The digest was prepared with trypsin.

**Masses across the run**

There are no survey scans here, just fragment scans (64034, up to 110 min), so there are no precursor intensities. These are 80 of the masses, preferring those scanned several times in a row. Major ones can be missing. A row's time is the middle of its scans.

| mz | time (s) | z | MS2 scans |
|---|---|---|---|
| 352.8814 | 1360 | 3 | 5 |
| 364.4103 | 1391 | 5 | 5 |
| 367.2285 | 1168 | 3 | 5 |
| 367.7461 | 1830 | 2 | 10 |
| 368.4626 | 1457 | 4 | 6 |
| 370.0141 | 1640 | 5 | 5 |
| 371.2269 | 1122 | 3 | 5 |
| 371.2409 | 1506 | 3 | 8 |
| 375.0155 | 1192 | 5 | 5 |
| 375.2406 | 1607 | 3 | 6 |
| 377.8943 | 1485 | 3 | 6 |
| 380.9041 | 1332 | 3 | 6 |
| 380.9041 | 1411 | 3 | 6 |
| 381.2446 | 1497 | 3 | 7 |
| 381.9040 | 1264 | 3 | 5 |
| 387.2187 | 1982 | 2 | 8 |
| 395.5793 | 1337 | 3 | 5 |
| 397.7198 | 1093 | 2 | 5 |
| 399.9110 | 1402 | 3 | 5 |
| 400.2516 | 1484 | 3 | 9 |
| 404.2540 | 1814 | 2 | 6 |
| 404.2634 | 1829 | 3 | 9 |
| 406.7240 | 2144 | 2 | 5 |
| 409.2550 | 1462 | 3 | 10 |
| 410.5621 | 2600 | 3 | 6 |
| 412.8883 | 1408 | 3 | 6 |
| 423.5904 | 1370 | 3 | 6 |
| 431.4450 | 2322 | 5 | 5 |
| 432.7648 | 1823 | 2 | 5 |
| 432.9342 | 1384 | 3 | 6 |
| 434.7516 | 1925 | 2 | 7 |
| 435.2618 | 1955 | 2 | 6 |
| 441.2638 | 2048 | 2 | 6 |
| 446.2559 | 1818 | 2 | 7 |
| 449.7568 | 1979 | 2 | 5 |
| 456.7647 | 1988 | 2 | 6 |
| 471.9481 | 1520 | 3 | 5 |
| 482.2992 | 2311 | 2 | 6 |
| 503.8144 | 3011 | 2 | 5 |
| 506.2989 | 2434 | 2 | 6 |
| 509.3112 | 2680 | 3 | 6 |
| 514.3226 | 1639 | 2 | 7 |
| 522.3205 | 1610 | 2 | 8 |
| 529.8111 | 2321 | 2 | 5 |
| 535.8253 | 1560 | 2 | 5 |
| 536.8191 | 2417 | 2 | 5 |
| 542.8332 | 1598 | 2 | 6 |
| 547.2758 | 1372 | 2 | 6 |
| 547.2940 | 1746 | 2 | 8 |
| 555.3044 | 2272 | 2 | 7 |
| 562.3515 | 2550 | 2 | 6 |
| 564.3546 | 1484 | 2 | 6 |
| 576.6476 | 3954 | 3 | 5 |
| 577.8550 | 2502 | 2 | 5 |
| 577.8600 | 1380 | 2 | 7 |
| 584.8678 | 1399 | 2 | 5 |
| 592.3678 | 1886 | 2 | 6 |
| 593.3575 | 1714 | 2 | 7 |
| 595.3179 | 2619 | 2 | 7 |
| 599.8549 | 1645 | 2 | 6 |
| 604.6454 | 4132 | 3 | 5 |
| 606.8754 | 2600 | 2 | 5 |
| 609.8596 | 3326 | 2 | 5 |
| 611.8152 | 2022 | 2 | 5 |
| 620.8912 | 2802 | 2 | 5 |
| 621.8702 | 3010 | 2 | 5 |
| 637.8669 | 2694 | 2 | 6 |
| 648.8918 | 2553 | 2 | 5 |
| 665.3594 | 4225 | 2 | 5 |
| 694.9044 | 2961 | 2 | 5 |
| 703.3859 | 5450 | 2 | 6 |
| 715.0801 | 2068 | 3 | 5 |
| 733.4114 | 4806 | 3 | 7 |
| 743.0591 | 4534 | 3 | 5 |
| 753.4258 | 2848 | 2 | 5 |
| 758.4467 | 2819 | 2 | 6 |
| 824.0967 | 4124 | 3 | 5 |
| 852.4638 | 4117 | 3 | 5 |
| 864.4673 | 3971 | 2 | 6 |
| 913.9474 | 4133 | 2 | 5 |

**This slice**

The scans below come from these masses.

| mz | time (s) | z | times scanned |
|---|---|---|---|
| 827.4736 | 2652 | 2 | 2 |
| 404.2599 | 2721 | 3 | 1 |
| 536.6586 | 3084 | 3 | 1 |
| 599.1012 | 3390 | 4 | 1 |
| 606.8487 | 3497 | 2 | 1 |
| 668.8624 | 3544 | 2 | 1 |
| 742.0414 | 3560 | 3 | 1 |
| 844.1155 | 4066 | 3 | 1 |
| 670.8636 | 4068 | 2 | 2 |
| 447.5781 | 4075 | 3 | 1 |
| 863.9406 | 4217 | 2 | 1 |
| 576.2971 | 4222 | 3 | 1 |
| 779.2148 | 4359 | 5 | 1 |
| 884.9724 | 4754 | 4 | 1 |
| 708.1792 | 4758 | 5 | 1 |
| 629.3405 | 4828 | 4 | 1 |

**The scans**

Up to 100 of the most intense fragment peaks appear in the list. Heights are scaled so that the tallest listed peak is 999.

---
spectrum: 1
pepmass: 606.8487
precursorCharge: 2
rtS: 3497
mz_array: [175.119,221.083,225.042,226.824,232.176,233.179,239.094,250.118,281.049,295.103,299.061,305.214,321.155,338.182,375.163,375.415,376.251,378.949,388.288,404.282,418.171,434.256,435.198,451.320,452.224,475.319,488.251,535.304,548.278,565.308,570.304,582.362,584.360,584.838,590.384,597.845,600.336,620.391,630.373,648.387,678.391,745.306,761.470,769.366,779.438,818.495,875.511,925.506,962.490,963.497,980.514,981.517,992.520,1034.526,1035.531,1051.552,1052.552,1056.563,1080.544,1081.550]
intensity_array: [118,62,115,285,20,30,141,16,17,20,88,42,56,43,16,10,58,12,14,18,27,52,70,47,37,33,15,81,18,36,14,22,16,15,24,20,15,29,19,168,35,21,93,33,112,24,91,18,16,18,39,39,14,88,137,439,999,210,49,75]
Fragment assignments: 175.119: y1 | 338.182: y2 | 452.224: y3 | 565.308: y4 | 678.391: y5 | 779.438: y6 | 434.256: b1 | 535.304: b2 | 648.387: b3 | 761.470: b4 | 875.511: b5 | 321.155: y2-17 | 435.198: y3-17 | 548.278: y4-17 | 630.373: b3-18 | 620.391: a3 | 597.845: parent-18^2 | 305.214: intact tag
Rank 1: (+304.21)-ETLLNYR (confidence 0.99)

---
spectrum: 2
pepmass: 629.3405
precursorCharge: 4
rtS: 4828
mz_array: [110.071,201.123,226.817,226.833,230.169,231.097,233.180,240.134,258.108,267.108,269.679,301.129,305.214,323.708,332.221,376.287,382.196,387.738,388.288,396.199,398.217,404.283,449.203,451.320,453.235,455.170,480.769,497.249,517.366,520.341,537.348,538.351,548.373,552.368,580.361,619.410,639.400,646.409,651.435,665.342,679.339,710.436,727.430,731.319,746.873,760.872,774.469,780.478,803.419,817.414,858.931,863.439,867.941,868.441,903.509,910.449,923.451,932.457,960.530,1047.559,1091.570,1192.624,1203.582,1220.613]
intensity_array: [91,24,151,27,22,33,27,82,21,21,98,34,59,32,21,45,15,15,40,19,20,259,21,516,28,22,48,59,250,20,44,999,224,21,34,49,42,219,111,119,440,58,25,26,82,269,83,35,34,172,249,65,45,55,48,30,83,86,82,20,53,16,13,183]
Fragment assignments: 451.320: y1 | 538.351: y2 | 269.679: y2^2 | 651.435: y3 | 780.478: y4 | 404.283: b1 | 517.366: b2 | 646.409: b3 | 774.469: b4 | 903.509: b5 | 960.530: b6 | 1091.570: b7 | 1220.613: b8 | 679.339: b9^2 | 760.872: b10^2 | 817.414: b11^2 | 867.941: b12^2 | 932.457: b13^2 | 520.341: y2-18 | 1203.582: b8-17 | 858.931: b12-18^2 | 923.451: b13-18^2 | 376.287: a1 | 1192.624: a8 | 201.123: int. IS | 231.097: int. TE | 258.108: int. EQ | 267.108: int. EH | 301.129: int. HY | 455.170: int. GMEH | 110.071: H immonium | 305.214: intact tag | 868.441: b12^2+i
Rank 1: (+304.21)-VLEQEGMEHYLTEISK(+304.21) (confidence 0.99)

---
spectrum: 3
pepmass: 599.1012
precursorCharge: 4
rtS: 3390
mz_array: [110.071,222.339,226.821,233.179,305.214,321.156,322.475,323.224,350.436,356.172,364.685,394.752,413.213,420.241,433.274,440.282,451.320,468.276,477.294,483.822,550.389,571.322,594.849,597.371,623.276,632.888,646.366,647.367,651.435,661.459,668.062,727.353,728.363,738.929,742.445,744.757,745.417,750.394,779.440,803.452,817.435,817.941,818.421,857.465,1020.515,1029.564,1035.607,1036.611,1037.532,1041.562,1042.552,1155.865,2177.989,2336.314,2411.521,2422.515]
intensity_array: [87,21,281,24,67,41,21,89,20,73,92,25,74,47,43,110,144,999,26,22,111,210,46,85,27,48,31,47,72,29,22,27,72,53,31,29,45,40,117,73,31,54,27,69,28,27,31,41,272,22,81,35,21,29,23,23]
Fragment assignments: 451.320: y1 | 550.389: y2 | 651.435: y3 | 394.752: y4^2 | 420.241: b1 | 597.371: b5^2 | 632.888: b6^2 | 738.929: b8^2 | 803.452: b9^2 | 594.849: parent-17^4 | 110.071: H immonium | 305.214: intact tag
Rank 1: (+304.21)-DLK(+304.21)IDAPDEHTVK(+304.21) (confidence 0.99)

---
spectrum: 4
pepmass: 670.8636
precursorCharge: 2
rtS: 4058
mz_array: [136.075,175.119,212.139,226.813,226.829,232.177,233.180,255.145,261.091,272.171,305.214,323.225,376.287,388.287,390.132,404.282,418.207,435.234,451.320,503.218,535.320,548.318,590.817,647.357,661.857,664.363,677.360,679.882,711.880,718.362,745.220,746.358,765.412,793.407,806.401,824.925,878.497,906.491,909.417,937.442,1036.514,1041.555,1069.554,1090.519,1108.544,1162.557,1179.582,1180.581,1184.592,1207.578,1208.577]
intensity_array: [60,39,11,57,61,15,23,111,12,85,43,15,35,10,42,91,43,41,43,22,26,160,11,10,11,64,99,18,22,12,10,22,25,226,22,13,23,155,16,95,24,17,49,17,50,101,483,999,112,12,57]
Fragment assignments: 175.119: y1 | 272.171: y2 | 435.234: y3 | 548.318: y4 | 677.360: y5 | 806.401: y6 | 937.442: y7 | 404.282: b1 | 535.320: b2 | 664.363: b3 | 793.407: b4 | 906.491: b5 | 1069.554: b6 | 255.145: y2-17 | 418.207: y3-17 | 376.287: a1 | 765.412: a4 | 878.497: a5 | 1041.555: a6 | 661.857: parent-18^2 | 390.132: int. MEE | 503.218: int. MEEL | 136.075: Y immonium | 305.214: intact tag
Rank 1: (+304.21)-VMEELYPR (confidence 0.99)

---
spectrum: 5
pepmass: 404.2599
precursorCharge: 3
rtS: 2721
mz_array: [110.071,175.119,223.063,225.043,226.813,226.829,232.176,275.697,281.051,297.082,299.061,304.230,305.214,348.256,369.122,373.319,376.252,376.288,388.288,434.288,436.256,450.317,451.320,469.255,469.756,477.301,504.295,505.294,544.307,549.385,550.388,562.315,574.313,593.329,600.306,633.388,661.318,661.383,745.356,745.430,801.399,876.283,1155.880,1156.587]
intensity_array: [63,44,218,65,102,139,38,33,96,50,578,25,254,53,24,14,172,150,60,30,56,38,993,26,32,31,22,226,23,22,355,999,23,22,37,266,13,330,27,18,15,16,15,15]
Fragment assignments: no assignments
Rank 1: unidentified

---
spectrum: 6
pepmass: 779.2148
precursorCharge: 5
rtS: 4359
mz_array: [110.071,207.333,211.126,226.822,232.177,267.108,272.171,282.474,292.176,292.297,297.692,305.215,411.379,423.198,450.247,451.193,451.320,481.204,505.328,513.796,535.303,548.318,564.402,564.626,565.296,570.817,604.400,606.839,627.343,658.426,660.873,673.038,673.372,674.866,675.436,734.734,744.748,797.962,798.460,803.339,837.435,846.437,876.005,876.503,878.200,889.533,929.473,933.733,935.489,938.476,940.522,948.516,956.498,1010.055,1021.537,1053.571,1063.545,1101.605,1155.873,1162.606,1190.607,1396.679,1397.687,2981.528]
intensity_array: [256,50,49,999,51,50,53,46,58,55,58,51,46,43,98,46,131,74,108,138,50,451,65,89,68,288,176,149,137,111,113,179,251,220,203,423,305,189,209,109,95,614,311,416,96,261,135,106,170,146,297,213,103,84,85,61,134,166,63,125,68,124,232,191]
Fragment assignments: 272.171: y2 | 548.318: y4 | 948.516: y8 | 1063.545: y9 | 1162.606: y10 | 797.962: y11^2 | 876.005: y13^2 | 940.522: y14^2 | 627.343: y14^3 | 673.038: y15^3 | 505.328: b2 | 604.400: b3 | 675.436: b4 | 889.533: b6 | 513.796: b7^2 | 570.817: b8^2 | 674.866: b10^2 | 450.247: b10^3 | 846.437: b13^2 | 564.626: b13^3 | 938.476: b15^2 | 837.435: b13-18^2 | 929.473: b15-18^2 | 267.108: int. HE | 423.198: int. AVDH | 451.193: int. PSHE | 481.204: int. HVED | 110.071: H immonium | 305.215: intact tag | 673.372: y15^3+i | 798.460: y11^2+i | 876.503: y13^2+i
Rank 1: (+304.21)-SLVAVDHNAHVEDPSHEGVK(+304.21)VDAITDYLPR (confidence 0.99)

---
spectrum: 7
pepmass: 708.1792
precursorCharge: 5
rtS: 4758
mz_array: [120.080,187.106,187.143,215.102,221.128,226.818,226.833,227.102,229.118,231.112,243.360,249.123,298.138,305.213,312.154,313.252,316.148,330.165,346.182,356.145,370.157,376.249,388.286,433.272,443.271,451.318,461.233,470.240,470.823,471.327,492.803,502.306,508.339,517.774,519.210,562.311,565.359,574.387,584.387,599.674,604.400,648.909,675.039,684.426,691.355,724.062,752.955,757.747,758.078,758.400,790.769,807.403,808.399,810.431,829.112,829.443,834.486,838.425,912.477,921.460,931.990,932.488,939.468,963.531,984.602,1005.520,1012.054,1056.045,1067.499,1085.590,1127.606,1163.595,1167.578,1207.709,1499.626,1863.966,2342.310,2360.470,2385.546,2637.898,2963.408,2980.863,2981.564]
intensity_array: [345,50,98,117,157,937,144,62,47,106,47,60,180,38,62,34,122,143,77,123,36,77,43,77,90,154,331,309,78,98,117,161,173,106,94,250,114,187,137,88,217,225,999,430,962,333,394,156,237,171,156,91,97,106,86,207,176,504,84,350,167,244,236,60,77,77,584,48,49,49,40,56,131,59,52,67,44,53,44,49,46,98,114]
Fragment assignments: 451.318: y1 | 508.339: y2 | 470.823: y3^2 | 584.387: y5^2 | 648.909: y6^2 | 684.426: y7^2 | 752.955: y8^2 | 502.306: y8^3 | 834.486: y9^2 | 599.674: y10^3 | 963.531: y11^2 | 1012.054: y12^2 | 675.039: y12^3 | 1085.590: y13^2 | 724.062: y13^3 | 757.747: y14^3 | 790.769: y15^3 | 829.112: y16^3 | 376.249: b1 | 433.272: b2 | 562.311: b3 | 691.355: b4 | 838.425: b5 | 939.468: b6 | 1167.578: b8 | 1127.606: y14-17^2 | 921.460: b6-18 | 810.431: a5 | 187.106: int. DV-28 | 215.102: int. DV | 221.128: int. FT-28 | 227.102: int. PE | 229.118: int. ID | 231.112: int. FT-18 | 249.123: int. FT | 298.138: int. DVT-18 | 312.154: int. TID-18 | 316.148: int. DVT | 330.165: int. TID | 356.145: int. PEE | 519.210: int. PEEY | 120.080: F immonium | 305.213: intact tag | 758.078: y14^3+i | 829.443: y16^3+i
Rank 1: (+304.21)-AGEEFTIDVTFPEEYHAENLK(+304.21)GK(+304.21) (confidence 0.99)

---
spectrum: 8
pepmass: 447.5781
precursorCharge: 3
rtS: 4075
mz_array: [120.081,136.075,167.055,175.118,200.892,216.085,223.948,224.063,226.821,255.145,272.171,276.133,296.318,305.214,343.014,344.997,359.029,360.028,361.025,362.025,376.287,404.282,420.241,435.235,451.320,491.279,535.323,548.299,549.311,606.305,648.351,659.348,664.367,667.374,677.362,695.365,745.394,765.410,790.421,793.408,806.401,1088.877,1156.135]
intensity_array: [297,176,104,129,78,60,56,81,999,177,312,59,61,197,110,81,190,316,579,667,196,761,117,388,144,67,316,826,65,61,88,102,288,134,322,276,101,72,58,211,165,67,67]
Same neutral mass as scan 4, at another charge and at about the same time. Recurring here: that scan's b2, b3, b4, y1, y2, y3, y5 and y6.
Fragment assignments: 175.118: y1 | 272.171: y2 | 435.235: y3 | 677.362: y5 | 806.401: y6 | 404.282: b1 | 535.323: b2 | 664.367: b3 | 793.408: b4 | 255.145: y2-17 | 659.348: y5-18 | 376.287: a1 | 765.410: a4 | 136.075: Y immonium | 305.214: intact tag
Rank 1: (+304.21)-VMEELYPR (confidence 0.99)

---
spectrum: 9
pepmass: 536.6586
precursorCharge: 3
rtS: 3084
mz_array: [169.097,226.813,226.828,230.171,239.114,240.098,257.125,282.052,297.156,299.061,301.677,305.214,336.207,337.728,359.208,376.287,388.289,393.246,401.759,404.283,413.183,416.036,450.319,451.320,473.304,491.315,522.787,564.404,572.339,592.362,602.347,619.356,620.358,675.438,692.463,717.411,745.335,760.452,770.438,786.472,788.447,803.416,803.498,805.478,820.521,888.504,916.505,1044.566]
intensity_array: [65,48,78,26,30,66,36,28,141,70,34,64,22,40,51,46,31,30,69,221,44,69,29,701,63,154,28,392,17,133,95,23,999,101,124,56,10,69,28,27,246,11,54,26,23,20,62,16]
Fragment assignments: 451.320: y1 | 564.404: y2 | 692.463: y3 | 820.521: y4 | 404.283: b1 | 491.315: b2 | 620.358: b3 | 717.411: b4 | 788.447: b5 | 916.505: b6 | 1044.566: b7 | 675.438: y3-17 | 803.498: y4-17 | 473.304: b2-18 | 602.347: b3-18 | 770.438: b5-18 | 376.287: a1 | 592.362: a3 | 760.452: a5 | 169.097: int. PA | 257.125: int. QQ | 297.156: int. PAQ | 305.214: intact tag
Rank 1: (+304.21)-VSEPAQQLK(+304.21) (confidence 0.99)

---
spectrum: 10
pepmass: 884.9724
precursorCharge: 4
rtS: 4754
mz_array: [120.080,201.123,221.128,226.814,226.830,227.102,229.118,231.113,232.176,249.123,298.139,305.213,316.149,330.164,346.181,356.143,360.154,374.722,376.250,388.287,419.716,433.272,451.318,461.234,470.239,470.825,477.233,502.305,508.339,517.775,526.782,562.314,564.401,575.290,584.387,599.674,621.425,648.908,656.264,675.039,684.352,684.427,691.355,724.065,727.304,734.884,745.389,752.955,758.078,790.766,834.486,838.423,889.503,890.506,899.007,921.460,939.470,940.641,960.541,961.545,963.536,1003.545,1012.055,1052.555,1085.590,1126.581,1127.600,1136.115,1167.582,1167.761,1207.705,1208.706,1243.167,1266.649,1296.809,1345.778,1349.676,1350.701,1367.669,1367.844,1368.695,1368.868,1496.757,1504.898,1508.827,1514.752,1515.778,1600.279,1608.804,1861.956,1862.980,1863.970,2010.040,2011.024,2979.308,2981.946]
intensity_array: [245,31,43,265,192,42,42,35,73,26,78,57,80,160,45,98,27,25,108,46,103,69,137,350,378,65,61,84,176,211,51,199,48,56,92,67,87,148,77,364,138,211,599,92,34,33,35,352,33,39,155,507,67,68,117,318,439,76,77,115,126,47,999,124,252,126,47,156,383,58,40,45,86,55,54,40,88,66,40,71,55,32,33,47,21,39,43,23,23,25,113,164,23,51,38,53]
Same neutral mass as scan 7, in a different charge state and at about the same time. Recurring here: that scan's y9^2, y10^3, y11^2, y12^2, y12^3, y13^2, y13^3 and y15^3.
Fragment assignments: 451.318: y1 | 508.339: y2 | 940.641: y3 | 470.825: y3^2 | 1167.761: y5 | 584.387: y5^2 | 1296.809: y6 | 648.908: y6^2 | 1367.844: y7 | 684.427: y7^2 | 1504.898: y8 | 752.955: y8^2 | 502.305: y8^3 | 834.486: y9^2 | 899.007: y10^2 | 599.674: y10^3 | 963.536: y11^2 | 1012.055: y12^2 | 675.039: y12^3 | 1085.590: y13^2 | 724.065: y13^3 | 1136.115: y14^2 | 790.766: y15^3 | 1243.167: y16^2 | 376.250: b1 | 433.272: b2 | 562.314: b3 | 691.355: b4 | 838.423: b5 | 939.470: b6 | 1052.555: b7 | 1167.582: b8 | 1266.649: b9 | 1514.752: b11 | 1003.545: y12-17^2 | 1127.600: y14-17^2 | 921.460: b6-18 | 1349.676: b10-18 | 1496.757: b11-18 | 201.123: int. VT | 221.128: int. FT-28 | 227.102: int. PE | 229.118: int. ID | 231.113: int. FT-18 | 249.123: int. FT | 298.139: int. DVT-18 | 316.149: int. DVT | 330.164: int. TID | 356.143: int. PEE | 477.233: int. FTID | 656.264: int. PEEYH | 727.304: int. PEEYHA | 120.080: F immonium | 305.213: intact tag
Rank 1: (+304.21)-AGEEFTIDVTFPEEYHAENLK(+304.21)GK(+304.21) (confidence 0.99)

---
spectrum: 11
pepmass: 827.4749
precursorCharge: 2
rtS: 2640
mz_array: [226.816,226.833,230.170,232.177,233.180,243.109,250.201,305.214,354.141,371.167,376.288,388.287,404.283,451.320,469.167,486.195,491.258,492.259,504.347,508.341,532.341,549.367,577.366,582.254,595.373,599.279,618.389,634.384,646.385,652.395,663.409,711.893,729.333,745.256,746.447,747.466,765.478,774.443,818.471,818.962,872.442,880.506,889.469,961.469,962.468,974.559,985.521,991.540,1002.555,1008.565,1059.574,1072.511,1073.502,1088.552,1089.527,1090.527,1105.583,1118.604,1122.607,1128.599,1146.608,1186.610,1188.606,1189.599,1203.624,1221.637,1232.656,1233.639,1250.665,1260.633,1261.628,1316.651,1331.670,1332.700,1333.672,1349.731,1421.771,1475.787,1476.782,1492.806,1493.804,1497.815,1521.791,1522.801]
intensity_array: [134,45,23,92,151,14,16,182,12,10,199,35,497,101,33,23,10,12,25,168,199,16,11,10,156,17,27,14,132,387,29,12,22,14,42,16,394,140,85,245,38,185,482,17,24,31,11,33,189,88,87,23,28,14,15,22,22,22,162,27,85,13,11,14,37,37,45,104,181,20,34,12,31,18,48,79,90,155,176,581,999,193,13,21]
Fragment assignments: 451.320: y1 | 508.341: y2 | 595.373: y3 | 652.395: y4 | 765.478: y5 | 880.506: y6 | 1008.565: y7 | 1122.607: y8 | 1250.665: y9 | 404.283: b1 | 532.341: b2 | 646.385: b3 | 774.443: b4 | 889.469: b5 | 1002.555: b6 | 1059.574: b7 | 1146.608: b8 | 1203.624: b9 | 577.366: y3-18 | 634.384: y4-18 | 747.466: y5-18 | 991.540: y7-17 | 1105.583: y8-17 | 1232.656: y9-18 | 1233.639: y9-17 | 872.442: b5-17 | 985.521: b6-17 | 1128.599: b8-18 | 1186.610: b9-17 | 376.288: a1 | 504.347: a2 | 618.389: a3 | 746.447: a4 | 974.559: a6 | 1118.604: a8 | 818.471: parent-18^2 | 818.962: parent-17^2 | 243.109: int. QN | 371.167: int. QNQ | 486.195: int. QNQD | 305.214: intact tag
Rank 1: (+304.21)-VQNQDLGSGK(+304.21) (confidence 0.99)

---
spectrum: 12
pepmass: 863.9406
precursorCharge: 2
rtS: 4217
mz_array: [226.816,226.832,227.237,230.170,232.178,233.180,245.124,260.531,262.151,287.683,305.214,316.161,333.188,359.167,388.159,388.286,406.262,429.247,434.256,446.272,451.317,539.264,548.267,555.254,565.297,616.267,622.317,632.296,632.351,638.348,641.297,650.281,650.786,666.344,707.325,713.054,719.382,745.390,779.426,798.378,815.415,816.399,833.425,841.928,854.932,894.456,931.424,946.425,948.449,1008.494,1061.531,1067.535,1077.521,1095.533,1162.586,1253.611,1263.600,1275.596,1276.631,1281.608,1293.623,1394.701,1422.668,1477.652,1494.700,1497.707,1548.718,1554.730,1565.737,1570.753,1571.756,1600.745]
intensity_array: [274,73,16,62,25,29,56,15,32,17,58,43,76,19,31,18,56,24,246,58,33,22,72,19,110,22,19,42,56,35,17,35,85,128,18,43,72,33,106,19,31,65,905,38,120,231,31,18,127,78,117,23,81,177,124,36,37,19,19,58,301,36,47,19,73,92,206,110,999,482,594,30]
Fragment assignments: 262.151: y2 | 333.188: y3 | 446.272: y4 | 632.351: y5 | 719.382: y6 | 833.425: y7 | 948.449: y8 | 1061.531: y9 | 1162.586: y10 | 1293.623: y11 | 434.256: b1 | 565.297: b2 | 666.344: b3 | 779.426: b4 | 894.456: b5 | 1008.494: b6 | 1095.533: b7 | 1281.608: b8 | 1394.701: b9 | 245.124: y2-17 | 316.161: y3-17 | 429.247: y4-17 | 815.415: y7-18 | 816.399: y7-17 | 931.424: y8-17 | 1077.521: b7-18 | 1263.600: b8-18 | 406.262: a1 | 638.348: a3 | 1067.535: a7 | 1253.611: a8 | 854.932: parent-18^2 | 388.159: int. NSW | 305.214: intact tag
Rank 1: (+304.21)-EMTIDNSWIASR (confidence 0.99)

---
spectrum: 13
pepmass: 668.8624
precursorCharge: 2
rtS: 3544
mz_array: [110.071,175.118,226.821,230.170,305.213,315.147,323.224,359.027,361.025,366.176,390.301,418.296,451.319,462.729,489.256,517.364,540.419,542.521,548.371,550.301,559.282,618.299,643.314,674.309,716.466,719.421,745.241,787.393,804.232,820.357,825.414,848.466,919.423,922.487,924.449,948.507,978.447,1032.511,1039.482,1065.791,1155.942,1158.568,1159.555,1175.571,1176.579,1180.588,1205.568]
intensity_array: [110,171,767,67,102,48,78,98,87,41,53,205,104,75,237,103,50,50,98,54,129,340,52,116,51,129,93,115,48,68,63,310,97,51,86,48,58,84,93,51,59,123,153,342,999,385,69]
Fragment assignments: 175.118: y1 | 489.256: y3 | 618.299: y4 | 820.357: y6 | 919.423: y7 | 418.296: b1 | 517.364: b2 | 719.421: b4 | 848.466: b5 | 390.301: a1 | 305.213: intact tag
Rank 1: (+304.21)-LVSDEWQR (confidence 0.98)

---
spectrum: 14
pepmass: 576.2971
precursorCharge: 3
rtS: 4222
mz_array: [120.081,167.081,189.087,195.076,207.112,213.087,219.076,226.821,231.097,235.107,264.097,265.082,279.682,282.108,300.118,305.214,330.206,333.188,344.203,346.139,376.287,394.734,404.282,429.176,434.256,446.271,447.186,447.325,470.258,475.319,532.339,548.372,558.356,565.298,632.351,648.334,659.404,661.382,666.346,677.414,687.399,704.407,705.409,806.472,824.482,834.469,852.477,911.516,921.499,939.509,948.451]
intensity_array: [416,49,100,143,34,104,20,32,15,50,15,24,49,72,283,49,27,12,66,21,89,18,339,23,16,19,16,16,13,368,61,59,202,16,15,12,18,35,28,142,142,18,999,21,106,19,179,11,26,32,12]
Same neutral mass as scan 12, at another charge and at about the same time. Shared peaks include that scan's b1, b2, b3, y3, y4, y5 and y8.
Fragment assignments: 333.188: y3 | 446.271: y4 | 632.351: y5 | 948.451: y8 | 434.256: b1 | 565.298: b2 | 666.346: b3 | 648.334: b3-18 | 305.214: intact tag
Rank 1: (+304.21)-EMTIDNSWIASR (confidence 0.90)

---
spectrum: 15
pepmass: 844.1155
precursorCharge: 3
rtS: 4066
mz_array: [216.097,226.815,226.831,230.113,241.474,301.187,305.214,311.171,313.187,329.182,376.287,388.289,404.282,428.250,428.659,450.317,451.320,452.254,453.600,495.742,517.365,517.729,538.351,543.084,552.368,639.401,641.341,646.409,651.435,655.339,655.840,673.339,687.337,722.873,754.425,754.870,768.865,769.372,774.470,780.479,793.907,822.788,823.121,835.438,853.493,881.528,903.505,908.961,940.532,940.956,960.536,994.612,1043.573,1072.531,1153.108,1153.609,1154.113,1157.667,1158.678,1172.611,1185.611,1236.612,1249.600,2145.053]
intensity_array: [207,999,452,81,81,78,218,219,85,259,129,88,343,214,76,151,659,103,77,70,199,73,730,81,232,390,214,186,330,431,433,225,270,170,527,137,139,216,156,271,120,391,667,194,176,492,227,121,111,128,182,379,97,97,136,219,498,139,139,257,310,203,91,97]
Compared with scan 2, this peptide measures about 15.99 Da heavier. Recurring here: that scan's b3, b4, b5, b6, y1, y2, y3 and y4. Shifted by that mass, divided by the ion's charge: that scan's b8 to 1236.612, b9^2 to 687.337, b10^2 to 768.865.
Fragment assignments: 451.320: y1 | 538.351: y2 | 651.435: y3 | 780.479: y4 | 881.528: y5 | 994.612: y6 | 1157.667: y7 | 404.282: b1 | 517.365: b2 | 646.409: b3 | 774.470: b4 | 903.505: b5 | 960.536: b6 | 1236.612: b8 | 687.337: b9^2 | 768.865: b10^2 | 1043.573: b7-64 | 1172.611: b8-64 | 376.287: a1 | 822.788: parent-64^3 | 305.214: intact tag | 769.372: b10^2+i | 823.121: parent-64^3+i | 1158.678: y7+i
Rank 1: (+304.21)-VLEQEGM(+15.99)EHYLTEISK(+304.21) (confidence 0.99)

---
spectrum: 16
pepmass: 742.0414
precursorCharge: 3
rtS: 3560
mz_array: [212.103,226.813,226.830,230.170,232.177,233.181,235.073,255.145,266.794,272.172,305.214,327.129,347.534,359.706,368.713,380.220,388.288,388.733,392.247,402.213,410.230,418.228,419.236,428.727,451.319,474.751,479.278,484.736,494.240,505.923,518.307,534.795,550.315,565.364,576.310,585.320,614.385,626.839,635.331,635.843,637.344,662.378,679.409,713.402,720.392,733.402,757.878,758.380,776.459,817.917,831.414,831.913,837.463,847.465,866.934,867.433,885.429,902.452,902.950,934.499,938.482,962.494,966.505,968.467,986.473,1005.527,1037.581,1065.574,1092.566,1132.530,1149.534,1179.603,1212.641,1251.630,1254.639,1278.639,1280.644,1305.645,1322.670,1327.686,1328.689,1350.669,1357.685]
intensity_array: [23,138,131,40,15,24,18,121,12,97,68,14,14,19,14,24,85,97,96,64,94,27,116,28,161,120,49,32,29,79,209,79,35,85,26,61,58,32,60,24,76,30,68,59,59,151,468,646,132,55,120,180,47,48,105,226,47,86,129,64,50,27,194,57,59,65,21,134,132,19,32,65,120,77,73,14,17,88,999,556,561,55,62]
Fragment assignments: 451.319: y1 | 614.385: y2 | 962.494: y5 | 392.247: b1 | 635.331: b3 | 885.429: b5 | 986.473: b6 | 1149.534: b7 | 1322.670: y8-17 | 968.467: b6-18 | 305.214: intact tag
Rank 1: (+304.21)-SQDSYTYISM(+15.99)NYK(+304.21) (confidence 0.99)
Probably co-isolated: (+304.21)-SSASVTEVFPR (2+, m/z 742.41): 272.172: y2 | 479.278: b2 | 518.307: y4 | 550.315: b3 | 637.344: b4 | 837.463: b6 | 847.465: y7 | 934.499: y8 | 966.505: b7 | 1065.574: b8 | 1092.566: y10 | 1212.641: b9

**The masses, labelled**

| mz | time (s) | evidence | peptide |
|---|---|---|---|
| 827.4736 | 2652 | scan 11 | (+304.21)-VQNQDLGSGK(+304.21) |
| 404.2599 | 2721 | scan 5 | unassigned |
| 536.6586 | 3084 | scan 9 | (+304.21)-VSEPAQQLK(+304.21) |
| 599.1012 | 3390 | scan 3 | (+304.21)-DLK(+304.21)IDAPDEHTVK(+304.21) |
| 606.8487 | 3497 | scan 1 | (+304.21)-ETLLNYR |
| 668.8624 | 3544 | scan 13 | (+304.21)-LVSDEWQR |
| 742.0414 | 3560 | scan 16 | (+304.21)-SQDSYTYISM(+15.99)NYK(+304.21) |
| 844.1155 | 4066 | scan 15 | (+304.21)-VLEQEGM(+15.99)EHYLTEISK(+304.21) |
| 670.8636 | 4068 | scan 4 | (+304.21)-VMEELYPR |
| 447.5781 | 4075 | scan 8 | (+304.21)-VMEELYPR |
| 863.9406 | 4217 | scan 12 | (+304.21)-EMTIDNSWIASR |
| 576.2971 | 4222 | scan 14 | (+304.21)-EMTIDNSWIASR |
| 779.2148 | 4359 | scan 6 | (+304.21)-SLVAVDHNAHVEDPSHEGVK(+304.21)VDAITDYLPR |
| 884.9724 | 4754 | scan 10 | (+304.21)-AGEEFTIDVTFPEEYHAENLK(+304.21)GK(+304.21) |
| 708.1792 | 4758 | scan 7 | (+304.21)-AGEEFTIDVTFPEEYHAENLK(+304.21)GK(+304.21) |
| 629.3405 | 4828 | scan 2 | (+304.21)-VLEQEGMEHYLTEISK(+304.21) |